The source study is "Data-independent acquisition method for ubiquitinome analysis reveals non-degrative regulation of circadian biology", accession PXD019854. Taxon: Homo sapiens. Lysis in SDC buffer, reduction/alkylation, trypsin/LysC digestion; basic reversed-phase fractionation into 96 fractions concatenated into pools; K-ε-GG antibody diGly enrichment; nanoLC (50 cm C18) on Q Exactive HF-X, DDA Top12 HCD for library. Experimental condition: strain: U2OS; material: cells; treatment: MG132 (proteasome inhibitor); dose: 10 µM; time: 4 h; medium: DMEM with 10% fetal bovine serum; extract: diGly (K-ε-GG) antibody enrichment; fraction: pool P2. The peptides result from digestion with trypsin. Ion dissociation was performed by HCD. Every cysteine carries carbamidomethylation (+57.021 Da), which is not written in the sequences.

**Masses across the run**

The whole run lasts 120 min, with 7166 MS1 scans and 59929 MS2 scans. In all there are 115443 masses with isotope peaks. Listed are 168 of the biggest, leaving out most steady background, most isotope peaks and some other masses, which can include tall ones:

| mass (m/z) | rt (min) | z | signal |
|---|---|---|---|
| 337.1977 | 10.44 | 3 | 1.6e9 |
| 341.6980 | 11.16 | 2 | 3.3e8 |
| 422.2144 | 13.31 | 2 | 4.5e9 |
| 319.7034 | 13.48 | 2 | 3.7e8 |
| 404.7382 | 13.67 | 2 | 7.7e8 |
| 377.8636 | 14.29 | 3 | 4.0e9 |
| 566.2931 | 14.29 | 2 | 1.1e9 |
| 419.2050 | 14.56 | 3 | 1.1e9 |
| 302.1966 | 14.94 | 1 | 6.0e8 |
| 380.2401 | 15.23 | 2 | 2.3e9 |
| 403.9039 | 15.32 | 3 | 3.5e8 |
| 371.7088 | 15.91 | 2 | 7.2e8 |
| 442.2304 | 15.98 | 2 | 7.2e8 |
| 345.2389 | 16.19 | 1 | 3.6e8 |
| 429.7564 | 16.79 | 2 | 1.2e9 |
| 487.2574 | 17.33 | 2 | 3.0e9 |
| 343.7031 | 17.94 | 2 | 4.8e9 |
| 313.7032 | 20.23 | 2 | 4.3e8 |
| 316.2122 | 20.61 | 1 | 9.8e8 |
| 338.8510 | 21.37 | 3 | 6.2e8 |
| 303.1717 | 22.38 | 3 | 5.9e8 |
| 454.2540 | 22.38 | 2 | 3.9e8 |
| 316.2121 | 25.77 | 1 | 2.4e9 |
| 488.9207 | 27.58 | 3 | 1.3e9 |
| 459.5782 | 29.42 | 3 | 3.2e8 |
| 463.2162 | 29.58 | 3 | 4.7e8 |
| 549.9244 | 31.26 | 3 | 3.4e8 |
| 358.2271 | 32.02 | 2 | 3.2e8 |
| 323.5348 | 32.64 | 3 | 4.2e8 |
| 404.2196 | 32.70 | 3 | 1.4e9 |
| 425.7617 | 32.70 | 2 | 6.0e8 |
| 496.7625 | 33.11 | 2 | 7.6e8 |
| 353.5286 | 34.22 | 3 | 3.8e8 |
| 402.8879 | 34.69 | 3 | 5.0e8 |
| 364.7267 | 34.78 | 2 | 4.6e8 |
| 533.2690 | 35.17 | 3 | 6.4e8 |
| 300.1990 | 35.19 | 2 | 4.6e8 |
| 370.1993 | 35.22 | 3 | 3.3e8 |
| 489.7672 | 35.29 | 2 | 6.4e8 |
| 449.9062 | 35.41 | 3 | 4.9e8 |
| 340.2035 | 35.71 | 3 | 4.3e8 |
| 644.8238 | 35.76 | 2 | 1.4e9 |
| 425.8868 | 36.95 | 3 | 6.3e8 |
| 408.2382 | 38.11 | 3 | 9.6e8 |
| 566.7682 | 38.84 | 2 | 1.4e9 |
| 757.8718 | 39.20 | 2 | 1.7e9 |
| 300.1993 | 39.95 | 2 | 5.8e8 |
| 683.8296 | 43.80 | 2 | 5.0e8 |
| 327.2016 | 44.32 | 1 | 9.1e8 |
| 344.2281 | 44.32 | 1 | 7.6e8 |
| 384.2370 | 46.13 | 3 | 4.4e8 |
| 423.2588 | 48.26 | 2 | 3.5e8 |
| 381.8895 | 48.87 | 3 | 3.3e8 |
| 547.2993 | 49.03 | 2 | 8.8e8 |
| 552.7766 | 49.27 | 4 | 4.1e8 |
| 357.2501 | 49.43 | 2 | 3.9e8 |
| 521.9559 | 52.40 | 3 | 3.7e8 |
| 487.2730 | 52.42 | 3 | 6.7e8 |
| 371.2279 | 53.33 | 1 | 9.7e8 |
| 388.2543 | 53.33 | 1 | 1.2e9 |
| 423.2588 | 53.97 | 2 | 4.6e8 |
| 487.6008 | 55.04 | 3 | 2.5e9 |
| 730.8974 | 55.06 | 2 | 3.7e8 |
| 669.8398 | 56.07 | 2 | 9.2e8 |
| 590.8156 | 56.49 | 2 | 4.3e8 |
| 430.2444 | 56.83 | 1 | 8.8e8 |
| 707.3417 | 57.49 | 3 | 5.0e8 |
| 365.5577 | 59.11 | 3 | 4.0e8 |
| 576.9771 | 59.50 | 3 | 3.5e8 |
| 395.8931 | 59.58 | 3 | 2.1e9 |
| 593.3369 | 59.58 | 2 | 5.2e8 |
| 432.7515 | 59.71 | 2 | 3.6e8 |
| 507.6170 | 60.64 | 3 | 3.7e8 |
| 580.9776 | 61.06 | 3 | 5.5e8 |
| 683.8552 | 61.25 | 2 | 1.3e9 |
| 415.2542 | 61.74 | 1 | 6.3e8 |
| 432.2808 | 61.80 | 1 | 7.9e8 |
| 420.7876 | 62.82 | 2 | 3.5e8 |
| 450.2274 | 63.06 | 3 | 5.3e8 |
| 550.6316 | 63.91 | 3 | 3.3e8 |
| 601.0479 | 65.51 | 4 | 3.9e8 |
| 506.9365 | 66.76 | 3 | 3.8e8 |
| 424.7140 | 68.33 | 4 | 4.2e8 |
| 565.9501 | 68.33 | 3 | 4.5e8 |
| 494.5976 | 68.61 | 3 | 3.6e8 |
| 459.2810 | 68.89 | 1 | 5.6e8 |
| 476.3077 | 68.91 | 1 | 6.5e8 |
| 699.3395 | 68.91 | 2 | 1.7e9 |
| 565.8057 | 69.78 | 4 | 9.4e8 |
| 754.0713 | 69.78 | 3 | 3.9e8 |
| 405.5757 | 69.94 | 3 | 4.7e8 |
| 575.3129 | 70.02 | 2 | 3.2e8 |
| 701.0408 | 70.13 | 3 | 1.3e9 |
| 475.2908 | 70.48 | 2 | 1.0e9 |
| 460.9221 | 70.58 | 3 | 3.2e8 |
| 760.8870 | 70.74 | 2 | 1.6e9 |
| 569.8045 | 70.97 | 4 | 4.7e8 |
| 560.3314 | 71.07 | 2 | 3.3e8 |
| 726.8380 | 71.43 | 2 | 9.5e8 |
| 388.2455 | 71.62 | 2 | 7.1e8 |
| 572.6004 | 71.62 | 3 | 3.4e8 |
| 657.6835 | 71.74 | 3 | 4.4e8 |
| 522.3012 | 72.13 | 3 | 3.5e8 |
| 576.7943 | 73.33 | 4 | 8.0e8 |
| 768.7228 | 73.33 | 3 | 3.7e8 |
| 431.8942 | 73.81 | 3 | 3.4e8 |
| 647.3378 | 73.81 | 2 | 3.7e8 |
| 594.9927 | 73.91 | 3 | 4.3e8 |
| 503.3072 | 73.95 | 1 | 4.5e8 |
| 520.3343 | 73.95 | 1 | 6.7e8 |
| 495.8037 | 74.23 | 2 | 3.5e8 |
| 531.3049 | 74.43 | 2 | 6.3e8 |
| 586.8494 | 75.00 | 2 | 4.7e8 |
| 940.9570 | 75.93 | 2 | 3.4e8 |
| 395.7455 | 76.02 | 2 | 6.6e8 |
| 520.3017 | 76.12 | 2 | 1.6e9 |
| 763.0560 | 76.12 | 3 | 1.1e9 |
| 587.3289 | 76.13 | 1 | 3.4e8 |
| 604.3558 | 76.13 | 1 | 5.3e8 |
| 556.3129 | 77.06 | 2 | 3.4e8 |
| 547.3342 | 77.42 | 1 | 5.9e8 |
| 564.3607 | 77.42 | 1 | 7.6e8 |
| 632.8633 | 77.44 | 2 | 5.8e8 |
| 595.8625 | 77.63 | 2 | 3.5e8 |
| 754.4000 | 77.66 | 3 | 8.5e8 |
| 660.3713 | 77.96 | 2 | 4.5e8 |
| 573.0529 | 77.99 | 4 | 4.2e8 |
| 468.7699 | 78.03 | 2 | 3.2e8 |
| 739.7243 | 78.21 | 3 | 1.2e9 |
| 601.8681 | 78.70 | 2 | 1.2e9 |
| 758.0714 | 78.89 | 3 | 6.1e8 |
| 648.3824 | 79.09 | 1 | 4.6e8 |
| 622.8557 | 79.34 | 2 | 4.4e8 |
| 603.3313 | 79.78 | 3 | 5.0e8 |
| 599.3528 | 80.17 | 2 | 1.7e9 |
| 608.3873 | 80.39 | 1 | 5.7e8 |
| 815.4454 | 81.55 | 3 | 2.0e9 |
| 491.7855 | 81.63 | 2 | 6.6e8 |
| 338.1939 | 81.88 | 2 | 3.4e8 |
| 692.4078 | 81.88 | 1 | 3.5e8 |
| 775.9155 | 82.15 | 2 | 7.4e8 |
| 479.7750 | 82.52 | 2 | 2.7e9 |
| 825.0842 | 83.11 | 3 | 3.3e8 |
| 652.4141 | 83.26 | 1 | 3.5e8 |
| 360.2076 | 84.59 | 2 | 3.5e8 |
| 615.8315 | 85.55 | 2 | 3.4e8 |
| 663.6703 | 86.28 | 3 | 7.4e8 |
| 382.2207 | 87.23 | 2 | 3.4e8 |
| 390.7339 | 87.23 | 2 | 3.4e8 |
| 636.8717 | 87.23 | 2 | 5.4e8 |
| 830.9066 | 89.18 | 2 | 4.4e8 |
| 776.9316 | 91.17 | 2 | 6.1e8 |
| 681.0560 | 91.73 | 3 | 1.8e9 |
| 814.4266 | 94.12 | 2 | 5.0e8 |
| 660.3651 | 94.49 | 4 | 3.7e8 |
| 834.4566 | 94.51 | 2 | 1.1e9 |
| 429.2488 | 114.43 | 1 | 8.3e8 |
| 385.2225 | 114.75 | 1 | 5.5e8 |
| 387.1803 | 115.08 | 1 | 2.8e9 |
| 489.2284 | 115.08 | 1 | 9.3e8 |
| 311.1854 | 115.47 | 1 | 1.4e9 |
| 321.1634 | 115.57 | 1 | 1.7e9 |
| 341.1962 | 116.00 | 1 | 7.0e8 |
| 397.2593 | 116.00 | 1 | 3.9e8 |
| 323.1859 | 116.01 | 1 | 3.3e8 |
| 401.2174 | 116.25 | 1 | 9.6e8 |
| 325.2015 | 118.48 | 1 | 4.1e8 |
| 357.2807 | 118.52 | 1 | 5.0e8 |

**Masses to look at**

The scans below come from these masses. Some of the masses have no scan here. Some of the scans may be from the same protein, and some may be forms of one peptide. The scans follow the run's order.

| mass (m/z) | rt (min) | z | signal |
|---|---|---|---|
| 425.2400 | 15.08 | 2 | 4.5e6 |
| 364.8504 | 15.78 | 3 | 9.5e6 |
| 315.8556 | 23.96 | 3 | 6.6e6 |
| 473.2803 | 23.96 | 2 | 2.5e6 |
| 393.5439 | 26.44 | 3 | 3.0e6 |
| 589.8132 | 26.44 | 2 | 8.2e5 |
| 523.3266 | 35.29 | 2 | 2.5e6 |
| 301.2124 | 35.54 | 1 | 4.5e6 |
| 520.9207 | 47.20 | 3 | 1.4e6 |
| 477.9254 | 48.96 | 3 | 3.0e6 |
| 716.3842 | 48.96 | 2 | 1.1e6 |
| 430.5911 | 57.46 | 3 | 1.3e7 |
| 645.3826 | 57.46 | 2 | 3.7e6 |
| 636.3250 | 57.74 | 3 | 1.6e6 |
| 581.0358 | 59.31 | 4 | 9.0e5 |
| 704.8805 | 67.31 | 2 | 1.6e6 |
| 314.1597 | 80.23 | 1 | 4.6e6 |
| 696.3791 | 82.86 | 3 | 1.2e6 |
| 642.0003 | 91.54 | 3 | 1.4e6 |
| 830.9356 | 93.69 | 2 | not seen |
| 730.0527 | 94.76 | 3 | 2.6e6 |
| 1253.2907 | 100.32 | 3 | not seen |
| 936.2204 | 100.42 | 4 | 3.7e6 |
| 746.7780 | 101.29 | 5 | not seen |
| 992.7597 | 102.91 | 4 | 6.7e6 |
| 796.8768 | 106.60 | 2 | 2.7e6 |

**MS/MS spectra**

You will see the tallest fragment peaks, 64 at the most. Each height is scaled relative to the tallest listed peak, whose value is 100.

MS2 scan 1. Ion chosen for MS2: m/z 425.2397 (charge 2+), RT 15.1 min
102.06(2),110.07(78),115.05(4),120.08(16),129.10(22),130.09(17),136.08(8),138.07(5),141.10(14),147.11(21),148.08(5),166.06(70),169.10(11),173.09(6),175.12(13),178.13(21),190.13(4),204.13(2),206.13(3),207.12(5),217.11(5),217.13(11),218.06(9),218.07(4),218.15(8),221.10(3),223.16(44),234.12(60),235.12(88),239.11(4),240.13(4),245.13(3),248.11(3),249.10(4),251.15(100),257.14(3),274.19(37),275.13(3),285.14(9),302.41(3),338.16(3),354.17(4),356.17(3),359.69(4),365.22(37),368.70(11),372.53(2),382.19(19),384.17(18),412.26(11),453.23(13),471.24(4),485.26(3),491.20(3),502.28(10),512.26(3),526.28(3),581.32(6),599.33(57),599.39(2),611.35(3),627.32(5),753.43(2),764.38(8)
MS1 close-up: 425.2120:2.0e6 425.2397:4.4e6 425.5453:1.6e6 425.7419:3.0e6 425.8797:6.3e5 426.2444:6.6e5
Ions assigned: 251.15 is b2; 235.12 is int. HP; 110.07 is imm H; 599.33 is y5; 223.16 is a2; 365.22 is y3; 129.10 is y1-H2O; 147.11 is y1; 382.19 is int. PHF; 130.09 is y1-NH3; 120.08 is imm F; 453.23 is int. PHFA; 368.70 is y6^2; 502.28 is y4; 285.14 is int. HF; 218.15 is y2; 207.12 is int. HP-CO; 485.26 is b4; 356.17 is int. HFA; 257.14 is int. HF-CO
Leading candidate: LHPHFAK
P(correct): 95%
Protein: Hexokinase-2 (HK2, P52789)

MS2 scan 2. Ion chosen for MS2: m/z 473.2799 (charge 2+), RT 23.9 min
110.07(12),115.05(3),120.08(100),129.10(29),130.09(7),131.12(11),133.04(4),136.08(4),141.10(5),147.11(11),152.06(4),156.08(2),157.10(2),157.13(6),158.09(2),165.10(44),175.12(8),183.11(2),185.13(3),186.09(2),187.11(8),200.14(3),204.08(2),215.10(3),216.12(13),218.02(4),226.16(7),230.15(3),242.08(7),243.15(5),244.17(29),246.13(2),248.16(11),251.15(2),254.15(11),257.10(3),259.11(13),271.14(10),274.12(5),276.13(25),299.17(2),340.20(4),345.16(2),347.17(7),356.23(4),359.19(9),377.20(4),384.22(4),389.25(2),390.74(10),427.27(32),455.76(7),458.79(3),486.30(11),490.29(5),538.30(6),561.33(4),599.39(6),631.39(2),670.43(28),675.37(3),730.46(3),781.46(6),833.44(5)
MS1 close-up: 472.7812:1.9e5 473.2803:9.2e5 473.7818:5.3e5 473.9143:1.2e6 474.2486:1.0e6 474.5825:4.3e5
Ions assigned: 120.08 is imm F; 427.27 is int. ALK[GG]; 129.10 is y1-H2O; 244.17 is y2; 670.43 is y5; 276.13 is b2; 259.11 is b2-NH3; 486.30 is y3; 147.11 is y1; 347.17 is b3; 130.09 is y1-NH3; 226.16 is y2-H2O; 599.39 is y4; 781.46 is y6-NH3; 157.13 is int. AL-CO; 340.20 is int. K[GG]P; 356.23 is int. LK[GG]; 185.13 is int. AL
Leading candidate: FQALK[GG]PK
P(correct): 99%
Protein: EH domain-containing protein 1 (EHD1, Q9H4M9)

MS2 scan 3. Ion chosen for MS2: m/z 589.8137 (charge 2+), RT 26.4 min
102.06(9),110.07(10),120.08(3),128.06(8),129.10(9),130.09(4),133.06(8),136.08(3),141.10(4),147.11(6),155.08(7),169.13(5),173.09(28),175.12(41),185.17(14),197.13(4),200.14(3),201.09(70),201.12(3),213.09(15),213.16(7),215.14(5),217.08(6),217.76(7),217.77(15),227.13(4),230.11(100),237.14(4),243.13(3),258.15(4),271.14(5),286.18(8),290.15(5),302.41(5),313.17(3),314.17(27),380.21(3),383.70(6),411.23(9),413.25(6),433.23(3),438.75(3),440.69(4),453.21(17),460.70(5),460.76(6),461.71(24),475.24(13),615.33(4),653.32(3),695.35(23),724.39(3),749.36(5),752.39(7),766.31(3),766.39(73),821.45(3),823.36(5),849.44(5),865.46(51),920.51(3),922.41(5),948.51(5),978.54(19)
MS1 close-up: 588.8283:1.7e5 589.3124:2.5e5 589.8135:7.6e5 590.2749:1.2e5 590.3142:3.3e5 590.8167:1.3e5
Ions assigned: 766.39 is y5; 201.09 is b2; 865.46 is y6; 175.12 is y1; 173.09 is a2; 314.17 is b3; 695.35 is y4; 978.54 is y7; 453.21 is y3; 185.17 is int. IV-CO; 102.06 is imm E; 286.18 is a3; 213.16 is int. IV; 383.70 is y5^2; 413.25 is int. VAK[GG]; 215.14 is int. EI-CO; 749.36 is y5-NH3; 290.15 is y2; 433.23 is y6^2; 136.08 is imm Y; 243.13 is int. EI
Leading candidate: AEIVAK[GG]YDR
P(correct): 99%
Protein: USP6 N-terminal-like protein (USP6NL, Q92738)

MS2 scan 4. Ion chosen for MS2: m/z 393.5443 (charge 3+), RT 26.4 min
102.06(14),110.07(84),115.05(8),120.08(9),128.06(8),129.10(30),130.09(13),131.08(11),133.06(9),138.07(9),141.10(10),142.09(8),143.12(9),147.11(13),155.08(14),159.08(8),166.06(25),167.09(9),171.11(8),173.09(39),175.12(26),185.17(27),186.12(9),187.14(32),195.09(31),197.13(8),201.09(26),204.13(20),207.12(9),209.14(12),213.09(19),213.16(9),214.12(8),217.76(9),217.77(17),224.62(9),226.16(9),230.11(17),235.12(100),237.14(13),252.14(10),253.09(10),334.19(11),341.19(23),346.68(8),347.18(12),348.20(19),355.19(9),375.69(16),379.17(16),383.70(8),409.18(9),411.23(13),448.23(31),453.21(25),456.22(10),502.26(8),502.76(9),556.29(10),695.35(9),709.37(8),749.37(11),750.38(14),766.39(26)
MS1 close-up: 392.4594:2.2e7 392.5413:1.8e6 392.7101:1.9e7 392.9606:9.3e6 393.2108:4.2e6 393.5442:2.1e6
Same neutral mass as scan 3, in a different charge state and at about the same time. The peaks in common include scan 3's b2, y1, y3, y4, y5 and y5^2.
Ions assigned: 173.09 is a2; 175.12 is y1; 201.09 is b2; 766.39 is y5; 453.21 is y3; 102.06 is imm E; 695.35 is y4; 383.70 is y5^2
Leading candidate: AEIVAK[GG]YDR
P(correct): 99%
Protein: USP6 N-terminal-like protein (USP6NL, Q92738)

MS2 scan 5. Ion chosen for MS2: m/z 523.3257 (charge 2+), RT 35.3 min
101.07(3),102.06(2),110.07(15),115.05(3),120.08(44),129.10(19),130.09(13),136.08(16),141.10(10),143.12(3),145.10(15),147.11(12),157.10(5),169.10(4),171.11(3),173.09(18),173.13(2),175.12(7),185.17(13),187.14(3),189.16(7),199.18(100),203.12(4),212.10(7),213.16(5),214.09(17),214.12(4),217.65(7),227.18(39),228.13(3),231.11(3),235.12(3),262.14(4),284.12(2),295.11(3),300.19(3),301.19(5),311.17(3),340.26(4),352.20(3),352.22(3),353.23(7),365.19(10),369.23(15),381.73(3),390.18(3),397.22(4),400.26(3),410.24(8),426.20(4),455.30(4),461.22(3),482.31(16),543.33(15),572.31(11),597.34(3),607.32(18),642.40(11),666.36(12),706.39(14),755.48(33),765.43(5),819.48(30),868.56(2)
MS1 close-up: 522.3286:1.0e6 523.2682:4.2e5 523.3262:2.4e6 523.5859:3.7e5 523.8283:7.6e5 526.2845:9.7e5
Ions assigned: 199.18 is a2; 227.18 is b2; 755.48 is y6-CH4SO; 819.48 is y6; 129.10 is y1-H2O; 607.32 is y4; 543.33 is y4-CH4SO; 706.39 is y5; 130.09 is y1-NH3; 147.11 is y1; 642.40 is y5-CH4SO; 365.19 is y3; 410.24 is y6^2; 301.19 is y3-CH4SO; 340.26 is b3; 455.30 is int. LVK[GG]; 461.22 is int. K[GG]M[Oxidation]A; 868.56 is y7-CH4SO
Leading candidate: LILVK[GG]M[Oxidation]AK
P(correct): 75%
Protein: Hexokinase-2 (HK2, P52789) (or a close relative), if the peptide is right

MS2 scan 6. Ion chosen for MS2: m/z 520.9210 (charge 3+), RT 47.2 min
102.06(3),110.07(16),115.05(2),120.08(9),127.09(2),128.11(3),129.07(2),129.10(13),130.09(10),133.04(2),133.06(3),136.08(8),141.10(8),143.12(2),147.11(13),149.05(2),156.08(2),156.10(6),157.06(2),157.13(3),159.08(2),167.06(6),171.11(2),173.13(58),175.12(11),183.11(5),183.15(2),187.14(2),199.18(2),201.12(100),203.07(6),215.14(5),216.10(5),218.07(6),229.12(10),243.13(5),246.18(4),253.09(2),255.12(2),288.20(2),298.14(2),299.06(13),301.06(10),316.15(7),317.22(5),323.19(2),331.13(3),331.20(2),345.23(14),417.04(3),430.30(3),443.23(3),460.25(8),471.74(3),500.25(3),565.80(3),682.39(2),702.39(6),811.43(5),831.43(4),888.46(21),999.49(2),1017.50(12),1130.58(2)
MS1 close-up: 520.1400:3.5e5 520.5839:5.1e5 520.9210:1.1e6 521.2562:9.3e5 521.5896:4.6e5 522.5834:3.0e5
Ions assigned: 201.12 is a2; 888.46 is y7; 345.23 is y3; 1017.50 is y8; 175.12 is y1; 229.12 is b2; 460.25 is y4; 316.15 is b3; 702.39 is y5; 203.07 is int. SD; 215.14 is int. IE-CO; 243.13 is int. IE; 831.43 is y6; 102.06 is imm E; 500.25 is y8-H2O^2; 443.23 is y4-NH3; 565.80 is y9^2; 143.12 is int. GI-CO; 171.11 is int. GI; 999.49 is y8-H2O; 298.14 is b3-H2O; 288.20 is y2; 1130.58 is y9
Leading candidate: DISDIEGEK[GG]DGIR
P(correct): 99%
Protein: Hexokinase-2 (HK2, P52789)

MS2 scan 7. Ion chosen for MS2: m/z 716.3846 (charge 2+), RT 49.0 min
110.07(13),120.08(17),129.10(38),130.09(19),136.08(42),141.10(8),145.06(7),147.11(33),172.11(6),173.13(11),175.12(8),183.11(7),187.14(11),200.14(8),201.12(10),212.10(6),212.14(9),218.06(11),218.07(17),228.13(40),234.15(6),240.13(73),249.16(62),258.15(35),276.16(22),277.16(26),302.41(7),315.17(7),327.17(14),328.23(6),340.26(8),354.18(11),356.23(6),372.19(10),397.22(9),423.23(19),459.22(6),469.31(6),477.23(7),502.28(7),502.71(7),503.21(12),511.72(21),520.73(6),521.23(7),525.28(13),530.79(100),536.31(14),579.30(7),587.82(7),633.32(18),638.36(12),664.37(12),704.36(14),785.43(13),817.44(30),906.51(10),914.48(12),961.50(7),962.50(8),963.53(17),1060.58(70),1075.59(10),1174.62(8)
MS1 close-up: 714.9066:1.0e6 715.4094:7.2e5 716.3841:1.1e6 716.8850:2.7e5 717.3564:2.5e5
Ions assigned: 530.79 is y8^2; 240.13 is b3-H2O; 1060.58 is y8; 228.13 is int. LN; 129.10 is y1-H2O; 258.15 is b3; 147.11 is y1; 276.16 is y2; 130.09 is y1-NH3; 423.23 is y3; 120.08 is imm F; 963.53 is y7; 536.31 is y4; 785.43 is int. PGK[GG]QLF; 525.28 is int. PGK[GG]Q; 664.37 is y5; 638.36 is int. PGK[GG]QL; 173.13 is int. SL-CO; 354.18 is b4-H2O; 201.12 is int. SL; 906.51 is y6; 372.19 is b4; 397.22 is int. PGK[GG]; 200.14 is int. LN-CO; 1174.62 is y9; 145.06 is b2; 183.11 is int. SL-H2O; 579.30 is y9-NH3^2; 315.17 is int. SLN; 587.82 is y9^2; 212.10 is int. NP
Leading candidate: GSLNPGK[GG]QLFEK
P(correct): 99%
Protein: Hexokinase-2 (HK2, P52789) (or a close relative)

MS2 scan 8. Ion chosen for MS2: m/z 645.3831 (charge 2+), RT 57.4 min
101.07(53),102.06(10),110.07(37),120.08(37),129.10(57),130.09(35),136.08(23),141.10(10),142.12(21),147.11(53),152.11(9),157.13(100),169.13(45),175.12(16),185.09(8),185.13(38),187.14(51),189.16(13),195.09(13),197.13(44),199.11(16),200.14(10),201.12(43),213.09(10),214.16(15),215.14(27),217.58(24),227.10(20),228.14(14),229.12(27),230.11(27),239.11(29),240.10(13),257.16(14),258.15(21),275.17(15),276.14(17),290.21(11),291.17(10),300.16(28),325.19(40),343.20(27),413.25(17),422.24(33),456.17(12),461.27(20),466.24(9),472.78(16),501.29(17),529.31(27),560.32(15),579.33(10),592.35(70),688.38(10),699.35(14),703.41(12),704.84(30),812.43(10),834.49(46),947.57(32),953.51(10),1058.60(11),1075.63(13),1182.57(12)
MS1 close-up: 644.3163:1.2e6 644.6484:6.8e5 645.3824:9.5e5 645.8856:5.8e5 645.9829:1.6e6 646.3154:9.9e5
Ions assigned: 592.35 is y5; 129.10 is y1-H2O; 147.11 is y1; 101.07 is imm Q; 187.14 is a2; 834.49 is y6; 197.13 is b2-H2O; 325.19 is b3-H2O; 120.08 is imm F; 130.09 is y1-NH3; 422.24 is y3; 947.57 is y7; 215.14 is b2; 343.20 is b3; 258.15 is y2-NH3; 413.25 is int. IK[GG]G; 275.17 is y2; 560.32 is int. K[GG]GLF; 257.16 is y2-H2O; 1075.63 is y8; 1058.60 is y8-NH3
Leading candidate: LTQIK[GG]GLFQK
P(correct): 99%
Protein: Transmembrane 7 superfamily member 3 (TM7SF3, Q9NS93)

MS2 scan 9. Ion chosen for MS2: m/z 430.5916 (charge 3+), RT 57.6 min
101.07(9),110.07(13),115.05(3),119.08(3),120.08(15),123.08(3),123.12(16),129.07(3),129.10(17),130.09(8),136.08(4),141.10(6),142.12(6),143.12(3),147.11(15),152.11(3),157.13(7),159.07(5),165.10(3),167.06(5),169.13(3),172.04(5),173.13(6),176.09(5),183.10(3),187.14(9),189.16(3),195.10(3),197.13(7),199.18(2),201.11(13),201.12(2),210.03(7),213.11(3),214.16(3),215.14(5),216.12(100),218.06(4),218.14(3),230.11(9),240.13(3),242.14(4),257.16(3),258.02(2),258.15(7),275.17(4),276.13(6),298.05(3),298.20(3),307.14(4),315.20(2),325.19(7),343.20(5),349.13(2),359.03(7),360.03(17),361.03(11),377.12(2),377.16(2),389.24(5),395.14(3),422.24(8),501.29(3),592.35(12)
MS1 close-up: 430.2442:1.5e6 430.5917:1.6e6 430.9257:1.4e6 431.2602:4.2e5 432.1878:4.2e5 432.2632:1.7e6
The same neutral mass as scan 8, at another charge and at about the same time. Recurring here: scan 8's b2, b3, y1, y2, y3 and y5.
Ions assigned: 129.10 is y1-H2O; 147.11 is y1; 120.08 is imm F; 592.35 is y5; 187.14 is a2; 101.07 is imm Q; 422.24 is y3; 130.09 is y1-NH3; 197.13 is b2-H2O; 325.19 is b3-H2O; 258.15 is y2-NH3; 215.14 is b2; 343.20 is b3; 275.17 is y2; 257.16 is y2-H2O; 315.20 is a3
Leading candidate: LTQIK[GG]GLFQK
P(correct): 99%
Protein: Transmembrane 7 superfamily member 3 (TM7SF3, Q9NS93)

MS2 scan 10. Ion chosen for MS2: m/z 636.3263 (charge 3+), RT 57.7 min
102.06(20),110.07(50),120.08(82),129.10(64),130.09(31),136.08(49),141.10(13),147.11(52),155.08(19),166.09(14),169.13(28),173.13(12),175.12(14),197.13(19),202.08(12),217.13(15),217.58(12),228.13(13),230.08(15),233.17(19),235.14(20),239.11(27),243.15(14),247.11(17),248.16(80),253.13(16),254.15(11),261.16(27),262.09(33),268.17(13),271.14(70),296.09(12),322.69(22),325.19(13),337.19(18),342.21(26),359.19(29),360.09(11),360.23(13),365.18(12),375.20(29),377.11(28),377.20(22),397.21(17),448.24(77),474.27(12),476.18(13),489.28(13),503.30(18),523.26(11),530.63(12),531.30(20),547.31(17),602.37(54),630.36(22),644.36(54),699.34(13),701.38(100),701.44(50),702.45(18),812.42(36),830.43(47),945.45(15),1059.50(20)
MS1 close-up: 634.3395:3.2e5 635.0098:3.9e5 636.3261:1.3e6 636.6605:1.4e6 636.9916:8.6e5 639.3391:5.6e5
Ions assigned: 701.38 is y7; 120.08 is imm F; 248.16 is y2; 448.24 is y4; 129.10 is y1-H2O; 602.37 is b4; 644.36 is y6; 147.11 is y1; 701.44 is b5; 830.43 is y8; 812.42 is y8-H2O; 262.09 is int. M[Oxidation]N; 130.09 is y1-NH3; 359.19 is y3-H2O; 169.13 is int. PV-CO; 377.11 is int. M[Oxidation]ND; 261.16 is int. FL; 342.21 is b2; 322.69 is y6^2; 377.20 is y3; 102.06 is imm E; 1059.50 is y10; 155.08 is int. GP; 233.17 is int. FL-CO; 197.13 is int. PV; 503.30 is int. K[GG]FL; 247.11 is int. VM[Oxidation]; 397.21 is int. PVAE; 547.31 is y5; 945.45 is y9; 230.08 is int. ND; 489.28 is b3; 325.19 is b2-NH3; 268.17 is int. PVA; 360.23 is int. FLV; 476.18 is int. VM[Oxidation]ND; 202.08 is int. ND-CO; 254.15 is int. GPV
Leading candidate: VK[GG]FLVM[Oxidation]NDEGPVAETK
P(correct): 99%
Protein: Uroplakin-3b-like protein 1 (UPK3BL1, B0FP48)

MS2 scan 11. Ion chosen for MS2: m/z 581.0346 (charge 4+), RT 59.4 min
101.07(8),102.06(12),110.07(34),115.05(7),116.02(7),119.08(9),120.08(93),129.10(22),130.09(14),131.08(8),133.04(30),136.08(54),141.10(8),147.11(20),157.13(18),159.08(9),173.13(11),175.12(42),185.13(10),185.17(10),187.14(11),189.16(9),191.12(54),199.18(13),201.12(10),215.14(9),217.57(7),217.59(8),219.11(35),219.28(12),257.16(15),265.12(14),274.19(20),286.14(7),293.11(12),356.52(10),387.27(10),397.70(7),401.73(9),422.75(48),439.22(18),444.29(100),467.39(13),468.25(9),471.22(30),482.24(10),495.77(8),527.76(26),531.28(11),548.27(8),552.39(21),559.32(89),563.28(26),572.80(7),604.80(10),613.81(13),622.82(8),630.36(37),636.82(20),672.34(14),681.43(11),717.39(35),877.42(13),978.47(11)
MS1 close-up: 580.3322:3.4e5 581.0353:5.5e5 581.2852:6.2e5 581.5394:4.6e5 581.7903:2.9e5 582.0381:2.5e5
Ions assigned: 444.29 is y4; 120.08 is imm F; 559.32 is y5; 191.12 is a2; 175.12 is y1; 630.36 is y6; 219.11 is b2; 717.39 is y7; 110.07 is imm H; 133.04 is imm C(cam); 274.19 is y2; 636.82 is b10^2; 157.13 is int. LA-CO; 257.16 is y2-NH3; 672.34 is b11^2; 877.42 is y8; 978.47 is y9; 482.24 is b12^3; 387.27 is y3; 185.13 is int. LA; 159.08 is int. SA; 131.08 is int. SA-CO; 572.80 is y11-H2O^2; 286.14 is int. DGI
Leading candidate: FAPK[GG]HM[Oxidation]GLM[Oxidation]LATCSADGIVR
P(correct): 99%
Protein: Nucleoporin SEH1 (SEH1L, Q96EE3)

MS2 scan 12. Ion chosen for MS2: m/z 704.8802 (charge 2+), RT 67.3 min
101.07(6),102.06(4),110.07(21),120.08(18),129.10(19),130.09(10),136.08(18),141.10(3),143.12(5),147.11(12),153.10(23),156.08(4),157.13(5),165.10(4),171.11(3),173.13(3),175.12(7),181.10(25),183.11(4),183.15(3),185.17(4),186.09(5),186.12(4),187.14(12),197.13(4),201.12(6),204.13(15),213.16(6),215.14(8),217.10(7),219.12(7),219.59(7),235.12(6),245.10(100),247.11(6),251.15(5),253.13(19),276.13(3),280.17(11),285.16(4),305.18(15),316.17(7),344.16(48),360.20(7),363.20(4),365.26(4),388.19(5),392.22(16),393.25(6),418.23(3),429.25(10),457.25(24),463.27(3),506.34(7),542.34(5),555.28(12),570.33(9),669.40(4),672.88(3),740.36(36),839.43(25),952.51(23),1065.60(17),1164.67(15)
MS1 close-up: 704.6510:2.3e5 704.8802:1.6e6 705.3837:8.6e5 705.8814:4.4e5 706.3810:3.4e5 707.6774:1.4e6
Ions assigned: 245.10 is b2; 344.16 is b3; 740.36 is y7; 181.10 is b2-CH4SO; 839.43 is y8; 457.25 is b4; 952.51 is y9; 129.10 is y1-H2O; 136.08 is imm Y; 1065.60 is y10; 392.22 is y4; 204.13 is y2; 305.18 is y3; 1164.67 is y11; 147.11 is y1; 555.28 is y5; 280.17 is b3-CH4SO; 429.25 is a4; 130.09 is y1-NH3; 570.33 is b5; 316.17 is a3; 217.10 is a2; 219.12 is int. M[Oxidation]V-CO; 506.34 is b5-CH4SO; 360.20 is int. M[Oxidation]VL; 101.07 is imm Q; 393.25 is b4-CH4SO; 247.11 is int. M[Oxidation]V; 213.16 is int. VL; 186.09 is int. GQ; 542.34 is a5; 185.17 is int. VL-CO; 186.12 is y2-H2O; 669.40 is b6; 285.16 is int. VGQ; 672.88 is p-CH4SO^2
Leading candidate: PM[Oxidation]VLLVGQYSTGK
P(correct): 98%
Protein: EH domain-containing protein 1 (EHD1, Q9H4M9) (or a close relative)

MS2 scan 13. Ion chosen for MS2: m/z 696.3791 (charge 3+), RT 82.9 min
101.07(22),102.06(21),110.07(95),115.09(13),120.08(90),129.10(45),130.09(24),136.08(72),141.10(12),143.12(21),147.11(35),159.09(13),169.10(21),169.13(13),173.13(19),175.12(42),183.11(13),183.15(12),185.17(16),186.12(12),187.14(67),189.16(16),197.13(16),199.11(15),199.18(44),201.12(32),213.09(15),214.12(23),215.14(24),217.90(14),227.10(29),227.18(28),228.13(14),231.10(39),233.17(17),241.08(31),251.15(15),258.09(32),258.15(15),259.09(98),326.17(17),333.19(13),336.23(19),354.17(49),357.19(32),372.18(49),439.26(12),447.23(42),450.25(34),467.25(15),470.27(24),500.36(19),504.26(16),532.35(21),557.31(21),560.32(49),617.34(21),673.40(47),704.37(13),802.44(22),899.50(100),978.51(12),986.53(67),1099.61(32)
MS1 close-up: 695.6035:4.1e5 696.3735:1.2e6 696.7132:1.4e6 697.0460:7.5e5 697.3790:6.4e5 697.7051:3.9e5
Ions assigned: 899.50 is y8; 259.09 is b2; 120.08 is imm F; 986.53 is y9; 372.18 is b3; 560.32 is y5; 354.17 is b3-H2O; 673.40 is y6; 199.18 is int. LL-CO; 175.12 is y1; 447.23 is y4; 231.10 is a2; 450.25 is y8^2; 201.12 is int. LS; 1099.61 is y10; 357.19 is int. GGK[GG]; 241.08 is b2-H2O; 227.10 is int. PE; 227.18 is int. LL; 470.27 is int. GGK[GG]L; 802.44 is y7; 102.06 is a1; 173.13 is int. LS-CO; 504.26 is int. FGGK[GG]; 467.25 is b4-H2O; 199.11 is int. PE-CO; 228.13 is int. LN; 333.19 is y3; 183.11 is int. LS-H2O
Leading candidate: EELLFGGK[GG]LSPELLNTGR
P(correct): 99%
Protein: Hexokinase-2 (HK2, P52789)

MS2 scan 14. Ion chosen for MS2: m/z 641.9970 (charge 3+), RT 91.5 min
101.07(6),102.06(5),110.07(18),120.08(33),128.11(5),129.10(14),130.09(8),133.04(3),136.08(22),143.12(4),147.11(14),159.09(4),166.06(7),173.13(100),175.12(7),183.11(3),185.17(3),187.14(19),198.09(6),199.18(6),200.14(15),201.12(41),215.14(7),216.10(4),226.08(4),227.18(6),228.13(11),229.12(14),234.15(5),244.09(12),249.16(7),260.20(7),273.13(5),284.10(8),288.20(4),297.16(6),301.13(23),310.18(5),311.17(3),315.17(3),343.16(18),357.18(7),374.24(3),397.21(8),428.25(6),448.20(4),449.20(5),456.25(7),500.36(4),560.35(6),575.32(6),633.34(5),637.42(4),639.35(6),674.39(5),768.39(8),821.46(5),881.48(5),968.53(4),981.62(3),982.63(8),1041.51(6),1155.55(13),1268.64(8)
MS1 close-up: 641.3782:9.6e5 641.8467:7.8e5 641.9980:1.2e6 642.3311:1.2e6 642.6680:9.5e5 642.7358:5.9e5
Ions assigned: 173.13 is a2; 201.12 is b2; 136.08 is imm Y; 343.16 is int. VEN; 147.11 is y1; 129.10 is y1-H2O; 1155.55 is y8; 768.39 is y5; 130.09 is y1-NH3; 1268.64 is y9; 397.21 is y3; 357.18 is int. ENI; 456.25 is int. IVEN; 639.35 is y4; 1041.51 is y7; 881.48 is y6; 102.06 is imm E; 310.18 is y2; 133.04 is imm C(cam); 311.17 is y4-H2O^2; 183.11 is b2-H2O
Leading candidate: SIVENIINCIEK[GG]SYK
P(correct): 90%
Protein: Toll-like receptor 6 (TLR6, Q9Y2C9)
Another precursor seems to contribute: QSVFFVWELK/2 at m/z 641.85, with 216.10 is b2; 260.20 is y2; 315.17 is b3; 575.32 is y4; 674.39 is y5; 821.46 is y6; 968.53 is y7

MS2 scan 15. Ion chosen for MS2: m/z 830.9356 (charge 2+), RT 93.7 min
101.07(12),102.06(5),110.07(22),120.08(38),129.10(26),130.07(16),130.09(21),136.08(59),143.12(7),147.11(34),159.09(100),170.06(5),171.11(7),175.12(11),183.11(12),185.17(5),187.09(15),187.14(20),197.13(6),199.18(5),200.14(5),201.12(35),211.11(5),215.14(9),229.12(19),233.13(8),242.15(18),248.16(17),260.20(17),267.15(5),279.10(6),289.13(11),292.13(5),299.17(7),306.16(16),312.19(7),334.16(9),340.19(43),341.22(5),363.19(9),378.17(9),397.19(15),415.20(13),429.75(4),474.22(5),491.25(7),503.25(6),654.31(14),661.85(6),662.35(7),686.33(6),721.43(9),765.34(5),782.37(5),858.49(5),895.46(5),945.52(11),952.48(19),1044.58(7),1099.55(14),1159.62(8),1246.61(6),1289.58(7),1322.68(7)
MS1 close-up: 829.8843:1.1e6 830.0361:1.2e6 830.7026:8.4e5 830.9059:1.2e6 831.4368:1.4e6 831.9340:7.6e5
Ions assigned: no ion series assigned
Leading candidate: none found
Part of the spectrum fits: EVWFFGLQYQDTK/2 at m/z 830.90, with 147.11 is y1; 229.12 is b2; 248.16 is y2; 363.19 is y3; 415.20 is b3; 491.25 is y4; 654.31 is y5; 782.37 is y6; 895.46 is y7; 952.48 is y8; 1099.55 is y9; 1246.61 is y10

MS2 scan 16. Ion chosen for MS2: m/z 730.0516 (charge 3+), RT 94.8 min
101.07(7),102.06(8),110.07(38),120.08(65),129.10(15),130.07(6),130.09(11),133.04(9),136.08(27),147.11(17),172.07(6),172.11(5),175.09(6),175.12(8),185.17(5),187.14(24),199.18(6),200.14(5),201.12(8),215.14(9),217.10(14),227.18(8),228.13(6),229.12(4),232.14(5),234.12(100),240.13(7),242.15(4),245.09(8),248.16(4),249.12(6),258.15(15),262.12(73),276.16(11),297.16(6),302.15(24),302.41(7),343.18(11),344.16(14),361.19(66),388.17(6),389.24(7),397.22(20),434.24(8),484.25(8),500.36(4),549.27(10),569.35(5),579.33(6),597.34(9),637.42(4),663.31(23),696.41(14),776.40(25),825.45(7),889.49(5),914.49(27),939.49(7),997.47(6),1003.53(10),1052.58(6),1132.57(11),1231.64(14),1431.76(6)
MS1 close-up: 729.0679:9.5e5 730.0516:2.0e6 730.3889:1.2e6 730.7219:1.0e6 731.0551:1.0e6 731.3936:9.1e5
Ions assigned: 234.12 is a2; 262.12 is b2; 361.19 is b3; 120.08 is imm F; 914.49 is y15^2; 776.40 is y6; 663.31 is y5; 397.22 is int. PGK[GG]; 147.11 is y1; 129.10 is y1-H2O; 258.15 is y2-H2O; 344.16 is b3-NH3; 696.41 is int. PGK[GG]SIV; 1231.64 is y10; 343.18 is b3-H2O; 276.16 is y2; 1132.57 is y9; 130.09 is y1-NH3; 549.27 is y4; 1003.53 is y8; 597.34 is int. PGK[GG]SI; 133.04 is imm C(cam); 245.09 is b2-NH3; 102.06 is imm E; 201.12 is int. SI; 227.18 is int. II; 484.25 is int. PGK[GG]S; 389.24 is y3; 199.18 is int. II-CO; 388.17 is int. INC; 1431.76 is y12; 228.13 is int. NI; 200.14 is int. NI-CO; 889.49 is y7; 229.12 is int. VE
Leading candidate: NFVPGK[GG]SIVENIINCIEK
P(correct): 99%
Protein: Toll-like receptor 6 (TLR6, Q9Y2C9)

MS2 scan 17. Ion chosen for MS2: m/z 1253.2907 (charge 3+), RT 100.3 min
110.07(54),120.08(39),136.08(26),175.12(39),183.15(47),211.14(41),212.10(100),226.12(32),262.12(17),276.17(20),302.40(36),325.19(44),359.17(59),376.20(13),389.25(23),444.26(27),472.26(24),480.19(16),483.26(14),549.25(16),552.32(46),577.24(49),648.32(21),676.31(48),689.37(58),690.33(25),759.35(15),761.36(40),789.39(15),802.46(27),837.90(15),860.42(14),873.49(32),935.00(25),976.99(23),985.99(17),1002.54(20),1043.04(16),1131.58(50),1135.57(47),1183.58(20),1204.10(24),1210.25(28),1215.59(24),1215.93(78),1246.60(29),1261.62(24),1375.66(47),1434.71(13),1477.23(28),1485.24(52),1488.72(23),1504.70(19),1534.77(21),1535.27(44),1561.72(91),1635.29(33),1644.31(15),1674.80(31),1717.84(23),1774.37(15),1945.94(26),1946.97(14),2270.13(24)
Ions assigned: 212.10 is int. PN; 1561.72 is y13; 1215.93 is y31^3+i; 359.17 is int. PNF; 689.37 is y5; 110.07 is imm H; 1485.24 is y26^2; 1131.58 is y9; 577.24 is int. PNFW[Dioxidation]; 676.31 is int. PNFW[Dioxidation]V; 183.15 is a2; 1135.57 is y20^2; 1375.66 is y11; 552.32 is y4; 1535.27 is y27^2+i; 325.19 is b3; 211.14 is b2; 175.12 is y1; 120.08 is imm F; 1635.29 is y28-NH3^2; 226.12 is int. PQ; 873.49 is y7; 1674.80 is y14; 1246.60 is y10; 444.26 is a4; 802.46 is y6; 136.08 is imm Y; 1945.94 is y17; 690.33 is b5; 1215.59 is y31^3; 1204.10 is y21^2; 2270.13 is y20; 472.26 is b4; 1488.72 is b12; 976.99 is b17-H2O^2; 389.25 is y3; 1534.77 is y27^2; 276.17 is y2; 1002.54 is y8; 1504.70 is y12; 985.99 is b17^2; 262.12 is int. NF; 480.19 is int. NFW[Dioxidation]; 837.90 is y14^2; 789.39 is b6; 1774.37 is y30^2; 483.26 is int. PQVSA; 1434.71 is y25^2
Leading candidate: IPNFW[Dioxidation]VTTFVNHPQVSALLGEEDEEALHYLTR
P(correct): 90%
Protein: Isoform 2 of Protein SET (SET, Q01105-2) (or a close relative)

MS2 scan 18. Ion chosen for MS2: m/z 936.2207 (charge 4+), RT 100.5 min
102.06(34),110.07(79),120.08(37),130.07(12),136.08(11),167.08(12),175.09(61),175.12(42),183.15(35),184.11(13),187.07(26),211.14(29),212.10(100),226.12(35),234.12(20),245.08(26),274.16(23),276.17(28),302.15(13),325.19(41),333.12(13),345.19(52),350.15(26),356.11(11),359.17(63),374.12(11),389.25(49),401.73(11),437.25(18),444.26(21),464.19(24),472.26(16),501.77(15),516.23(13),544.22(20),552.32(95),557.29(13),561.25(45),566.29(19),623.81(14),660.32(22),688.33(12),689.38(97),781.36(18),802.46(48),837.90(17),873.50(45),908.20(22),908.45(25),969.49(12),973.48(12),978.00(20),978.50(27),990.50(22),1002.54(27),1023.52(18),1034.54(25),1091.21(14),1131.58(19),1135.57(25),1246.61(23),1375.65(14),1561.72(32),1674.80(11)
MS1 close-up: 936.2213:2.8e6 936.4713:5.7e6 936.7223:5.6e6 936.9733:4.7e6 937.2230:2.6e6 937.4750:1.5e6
Compared with scan 17, this peptide measures about 16.00 Da lighter. The peaks in common include that scan's y8, y9, y10, y11, y13, y14, y14^2 and y20^2. Moved by the same mass, divided by the ion's charge: scan 17's b17^2 to 978.00.
Ions assigned: 212.10 is int. PN; 689.38 is y5; 552.32 is y4; 110.07 is imm H; 359.17 is int. PNF; 345.19 is y5^2; 389.25 is y3; 802.46 is y6; 873.50 is y7; 561.25 is int. PNFW[Oxidation]; 175.12 is y1; 325.19 is b3; 120.08 is imm F; 226.12 is int. PQ; 183.15 is a2; 102.06 is imm E; 1561.72 is y13; 211.14 is b2; 276.17 is y2; 978.50 is b17^2+i; 1002.54 is y8; 187.07 is int. GE; 245.08 is int. ED; 350.15 is int. FW[Oxidation]; 1135.57 is y20^2; 1034.54 is b18^2; 464.19 is int. NFW[Oxidation]; 1246.61 is y10; 274.16 is int. W[Oxidation]V-CO; 990.50 is y26^3; 660.32 is int. PNFW[Oxidation]V; 444.26 is a4; 978.00 is b17^2; 566.29 is y9^2; 1131.58 is y9; 781.36 is y13^2; 1023.52 is y27^3; 437.25 is y7^2; 837.90 is y14^2; 472.26 is b4; 501.77 is y8^2; 1375.65 is y11; 623.81 is y10^2; 184.11 is int. PN-CO; 302.15 is int. W[Oxidation]V; 557.29 is y9-H2O^2; 688.33 is y11^2; 973.48 is y17^2; 401.73 is y6^2; 356.11 is int. EED-H2O; 1674.80 is y14; 136.08 is imm Y; 374.12 is int. EED
Leading candidate: IPNFW[Oxidation]VTTFVNHPQVSALLGEEDEEALHYLTR
P(correct): 70%
Other possibilities: IPNFWVTTFVNH[Oxidation]PQVSALLGEEDEEALHYLTR, probability 10%
Protein: Isoform 2 of Protein SET (SET, Q01105-2) (or a close relative), if the peptide is right

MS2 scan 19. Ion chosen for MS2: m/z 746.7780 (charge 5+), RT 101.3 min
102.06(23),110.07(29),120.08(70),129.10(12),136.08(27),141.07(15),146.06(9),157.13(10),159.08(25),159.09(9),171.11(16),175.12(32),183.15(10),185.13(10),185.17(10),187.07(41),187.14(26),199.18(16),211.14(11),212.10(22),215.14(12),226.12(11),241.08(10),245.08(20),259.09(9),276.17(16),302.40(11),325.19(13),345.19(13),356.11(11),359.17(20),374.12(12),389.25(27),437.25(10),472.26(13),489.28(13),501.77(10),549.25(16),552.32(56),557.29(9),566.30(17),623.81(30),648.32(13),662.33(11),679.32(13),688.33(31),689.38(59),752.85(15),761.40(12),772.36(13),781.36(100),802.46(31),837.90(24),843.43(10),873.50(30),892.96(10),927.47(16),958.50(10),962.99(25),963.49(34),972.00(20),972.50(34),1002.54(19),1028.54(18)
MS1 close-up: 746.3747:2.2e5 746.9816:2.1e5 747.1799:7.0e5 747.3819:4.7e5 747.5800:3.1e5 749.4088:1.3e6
Against scan 17, the neutral mass is about 28.00 Da lighter. The peaks in common include scan 17's y2, y3, y4, y5, y6, y7, y8 and y14^2. Shifted by that mass, divided by the ion's charge: that scan's b5 to 662.33, b6 to 761.40, b17^2 to 972.00.
Ions assigned: 781.36 is y13^2; 120.08 is imm F; 689.38 is y5; 552.32 is y4; 187.07 is int. GE; 963.49 is b8; 972.50 is b17^2+i; 175.12 is y1; 802.46 is y6; 688.33 is y11^2; 623.81 is y10^2; 873.50 is y7; 110.07 is imm H; 136.08 is imm Y; 389.25 is y3; 187.14 is int. LT-CO; 159.08 is int. SA; 962.99 is b17-H2O^2; 837.90 is y14^2; 102.06 is imm E; 212.10 is int. PN; 245.08 is int. ED; 972.00 is b17^2; 359.17 is int. PNF; 1002.54 is y8; 1028.54 is b18^2; 566.30 is y9^2; 276.17 is y2; 927.47 is b16-H2O^2; 549.25 is int. PNFW[Trp->Kynurenin]; 171.11 is int. LG; 141.07 is int. SA-H2O; 752.85 is y12^2; 472.26 is b4; 325.19 is b3; 345.19 is y5^2; 772.36 is y13-H2O^2; 648.32 is int. PNFW[Trp->Kynurenin]V; 679.32 is y11-H2O^2; 374.12 is int. EED; 761.40 is b6; 215.14 is int. LT; 662.33 is b5; 226.12 is int. PQ; 211.14 is b2; 356.11 is int. EED-H2O; 892.96 is b15^2; 501.77 is y8^2; 183.15 is a2; 843.43 is b14^2; 157.13 is int. AL-CO; 241.08 is int. EE-H2O; 437.25 is y7^2; 185.13 is int. AL; 557.29 is y9-H2O^2; 259.09 is int. EE; 159.09 is imm W
Leading candidate: IPNFW[Trp->Kynurenin]VTTFVNHPQVSALLGEEDEEALHYLTR
P(correct): 90%
Protein: Isoform 2 of Protein SET (SET, Q01105-2) (or a close relative)

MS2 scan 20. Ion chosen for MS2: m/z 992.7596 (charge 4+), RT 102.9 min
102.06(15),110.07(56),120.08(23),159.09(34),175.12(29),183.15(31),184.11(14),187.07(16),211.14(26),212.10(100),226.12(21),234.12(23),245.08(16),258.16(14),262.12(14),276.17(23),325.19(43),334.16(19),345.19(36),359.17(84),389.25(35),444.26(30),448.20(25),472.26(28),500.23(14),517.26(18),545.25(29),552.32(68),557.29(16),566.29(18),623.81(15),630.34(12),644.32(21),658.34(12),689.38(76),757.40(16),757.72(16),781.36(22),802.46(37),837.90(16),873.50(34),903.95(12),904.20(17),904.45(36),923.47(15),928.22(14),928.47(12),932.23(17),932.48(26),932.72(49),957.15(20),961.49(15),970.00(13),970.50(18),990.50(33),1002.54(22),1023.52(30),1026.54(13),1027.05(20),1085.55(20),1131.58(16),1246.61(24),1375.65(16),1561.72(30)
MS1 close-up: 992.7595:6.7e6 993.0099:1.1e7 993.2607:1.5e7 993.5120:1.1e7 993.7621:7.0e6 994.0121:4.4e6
Against scan 17, the neutral mass is about 210.16 Da heavier. Shared peaks include scan 17's y6, y7, y8, y9, y10, y11, y13 and y14^2.
Ions assigned: 212.10 is int. PN; 359.17 is int. PNF; 689.38 is y5; 552.32 is y4; 110.07 is imm H; 932.72 is y32^4+2i; 325.19 is int. IPN; 802.46 is y6; 345.19 is y5^2; 904.45 is y31^4+2i; 389.25 is y3; 873.50 is y7; 159.09 is imm W; 990.50 is y26^3; 183.15 is int. IP-CO; 1023.52 is y27^3; 1561.72 is y13; 175.12 is y1; 545.25 is int. PNFW; 472.26 is int. IPNF; 932.48 is y32^4+i; 211.14 is int. IP; 448.20 is int. NFW; 1246.61 is y10; 234.12 is int. NF-CO; 120.08 is imm F; 276.17 is y2; 1002.54 is y8; 781.36 is y13^2; 644.32 is int. PNFWV; 226.12 is int. PQ; 1085.55 is y28^3; 334.16 is int. FW; 566.29 is y9^2; 904.20 is y31^4+i; 932.23 is y32^4; 557.29 is y9-H2O^2; 187.07 is int. GE; 837.90 is y14^2; 245.08 is int. ED; 1375.65 is y11; 1131.58 is y9; 623.81 is y10^2; 102.06 is imm E; 258.16 is y2-H2O; 262.12 is int. NF; 184.11 is int. PN-CO; 903.95 is y31^4
Leading candidate: K[GG]IPNFWVTTFVNHPQVSALLGEEDEEALHYLTR
P(correct): 99%
Protein: Isoform 2 of Protein SET (SET, Q01105-2) (or a close relative)

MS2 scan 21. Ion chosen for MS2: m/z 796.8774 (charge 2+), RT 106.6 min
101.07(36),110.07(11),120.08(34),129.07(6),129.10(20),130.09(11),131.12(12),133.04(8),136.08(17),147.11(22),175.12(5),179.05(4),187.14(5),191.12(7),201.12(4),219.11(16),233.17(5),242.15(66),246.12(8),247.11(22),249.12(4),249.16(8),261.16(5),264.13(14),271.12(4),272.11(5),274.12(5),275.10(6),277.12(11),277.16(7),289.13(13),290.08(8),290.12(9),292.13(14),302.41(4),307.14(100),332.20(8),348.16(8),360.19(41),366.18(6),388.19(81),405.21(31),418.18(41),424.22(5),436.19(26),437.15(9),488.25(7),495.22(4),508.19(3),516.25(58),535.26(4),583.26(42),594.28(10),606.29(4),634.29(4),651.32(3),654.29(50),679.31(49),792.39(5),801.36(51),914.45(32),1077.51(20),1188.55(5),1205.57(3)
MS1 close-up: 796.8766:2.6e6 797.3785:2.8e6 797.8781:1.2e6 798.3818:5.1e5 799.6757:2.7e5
Ions assigned: 307.14 is y2; 388.19 is b3; 242.15 is int. IQ; 516.25 is b4; 801.36 is y6; 654.29 is y5; 679.31 is b5; 583.26 is y4; 360.19 is a3; 418.18 is y3-H2O; 101.07 is imm Q; 120.08 is imm F; 914.45 is y7; 405.21 is int. YIQ; 436.19 is y3; 147.11 is y1; 247.11 is a2; 1077.51 is y8; 129.10 is y1-H2O; 136.08 is imm Y; 219.11 is int. FA; 264.13 is int. QY-CO; 292.13 is int. QY; 289.13 is y2-H2O; 277.12 is int. FE; 130.09 is y1-NH3; 594.28 is y9-H2O^2; 290.12 is y2-NH3; 437.15 is int. FEC; 348.16 is int. AFE; 133.04 is imm C(cam); 332.20 is int. LFA; 290.08 is int. EC; 249.16 is int. YI-CO; 191.12 is int. FA-CO; 277.16 is int. YI; 488.25 is a4; 275.10 is b2; 366.18 is int. FAF; 792.39 is b6; 1188.55 is y9-NH3; 424.22 is int. YLF; 261.16 is int. LF; 233.17 is int. LF-CO; 495.22 is int. FAFE; 249.12 is int. FE-CO; 651.32 is y10-NH3^2; 508.19 is int. AFEC; 1205.57 is y9
Leading candidate: [Gln->pyro-Glu]-QYIQYLFAFECK
P(correct): 99%
Protein: AT-rich interactive domain-containing protein 1B (ARID1B, Q8NFD5)

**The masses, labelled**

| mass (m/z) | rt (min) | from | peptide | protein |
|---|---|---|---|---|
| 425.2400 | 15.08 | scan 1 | LHPHFAK | HK2 |
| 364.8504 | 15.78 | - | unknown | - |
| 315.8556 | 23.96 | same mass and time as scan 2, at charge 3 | FQALK[GG]PK | EHD1 |
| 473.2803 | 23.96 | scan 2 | FQALK[GG]PK | EHD1 |
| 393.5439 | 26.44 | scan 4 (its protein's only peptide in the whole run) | AEIVAK[GG]YDR | USP6NL (rests on one peptide) |
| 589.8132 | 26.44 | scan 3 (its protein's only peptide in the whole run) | AEIVAK[GG]YDR | USP6NL (rests on one peptide) |
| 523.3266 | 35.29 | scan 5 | LILVK[GG]M[Oxidation]AK (uncertain) | HK2 (or a close relative), if the peptide is right |
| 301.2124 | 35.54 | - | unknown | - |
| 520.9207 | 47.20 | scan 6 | DISDIEGEK[GG]DGIR | HK2 |
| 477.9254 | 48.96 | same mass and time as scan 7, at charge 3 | GSLNPGK[GG]QLFEK | HK2 (or a close relative) |
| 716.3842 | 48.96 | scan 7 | GSLNPGK[GG]QLFEK | HK2 (or a close relative) |
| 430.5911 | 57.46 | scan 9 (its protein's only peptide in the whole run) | LTQIK[GG]GLFQK | TM7SF3 (rests on one peptide) |
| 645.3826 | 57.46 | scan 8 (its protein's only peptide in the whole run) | LTQIK[GG]GLFQK | TM7SF3 (rests on one peptide) |
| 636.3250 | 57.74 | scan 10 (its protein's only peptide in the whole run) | VK[GG]FLVM[Oxidation]NDEGPVAETK | UPK3BL1 (rests on one peptide) |
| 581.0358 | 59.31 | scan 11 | FAPK[GG]HM[Oxidation]GLM[Oxidation]LATCSADGIVR | SEH1L |
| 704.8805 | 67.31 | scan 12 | PM[Oxidation]VLLVGQYSTGK | EHD1 (or a close relative) |
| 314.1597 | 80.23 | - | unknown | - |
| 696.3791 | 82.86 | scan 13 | EELLFGGK[GG]LSPELLNTGR | HK2 |
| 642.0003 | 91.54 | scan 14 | SIVENIINCIEK[GG]SYK | TLR6 |
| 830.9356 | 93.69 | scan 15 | unknown | - |
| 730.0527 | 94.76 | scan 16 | NFVPGK[GG]SIVENIINCIEK | TLR6 |
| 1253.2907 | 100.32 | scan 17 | IPNFW[Dioxidation]VTTFVNHPQVSALLGEEDEEALHYLTR | SET (or a close relative) |
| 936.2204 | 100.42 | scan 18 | IPNFW[Oxidation]VTTFVNHPQVSALLGEEDEEALHYLTR (uncertain) | SET (or a close relative), if the peptide is right |
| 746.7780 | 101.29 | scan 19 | IPNFW[Trp->Kynurenin]VTTFVNHPQVSALLGEEDEEALHYLTR | SET (or a close relative) |
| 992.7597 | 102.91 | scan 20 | K[GG]IPNFWVTTFVNHPQVSALLGEEDEEALHYLTR | SET (or a close relative) |
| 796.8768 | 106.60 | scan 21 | [Gln->pyro-Glu]-QYIQYLFAFECK | ARID1B |

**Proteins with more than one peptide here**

- Scans 1, 6, 7 and 13: 4 peptides of Hexokinase-2 (HK2, P52789). These scans cover residues 284-295, 316-333, 338-350 and 867-873 of its 917 residues. 1 of the peptides could also come from a close relative. Scan 5 may belong here too.
- Scans 2 and 12: 2 peptides of EH domain-containing protein 1 (EHD1, Q9H4M9). These scans cover residues 59-71 and 371-377 of its 534 residues. 1 of the peptides could also come from a close relative.
- Scans 14 and 16: 2 peptides of Toll-like receptor 6 (TLR6, Q9Y2C9). These scans cover residues 677-697 of its 796 residues.
- Scans 17, 19 and 20: 2 peptides of Isoform 2 of Protein SET (SET, Q01105-2). These scans cover residues 77-109 of its 277 residues. Each could also come from a close relative. Scan 18 may belong here too.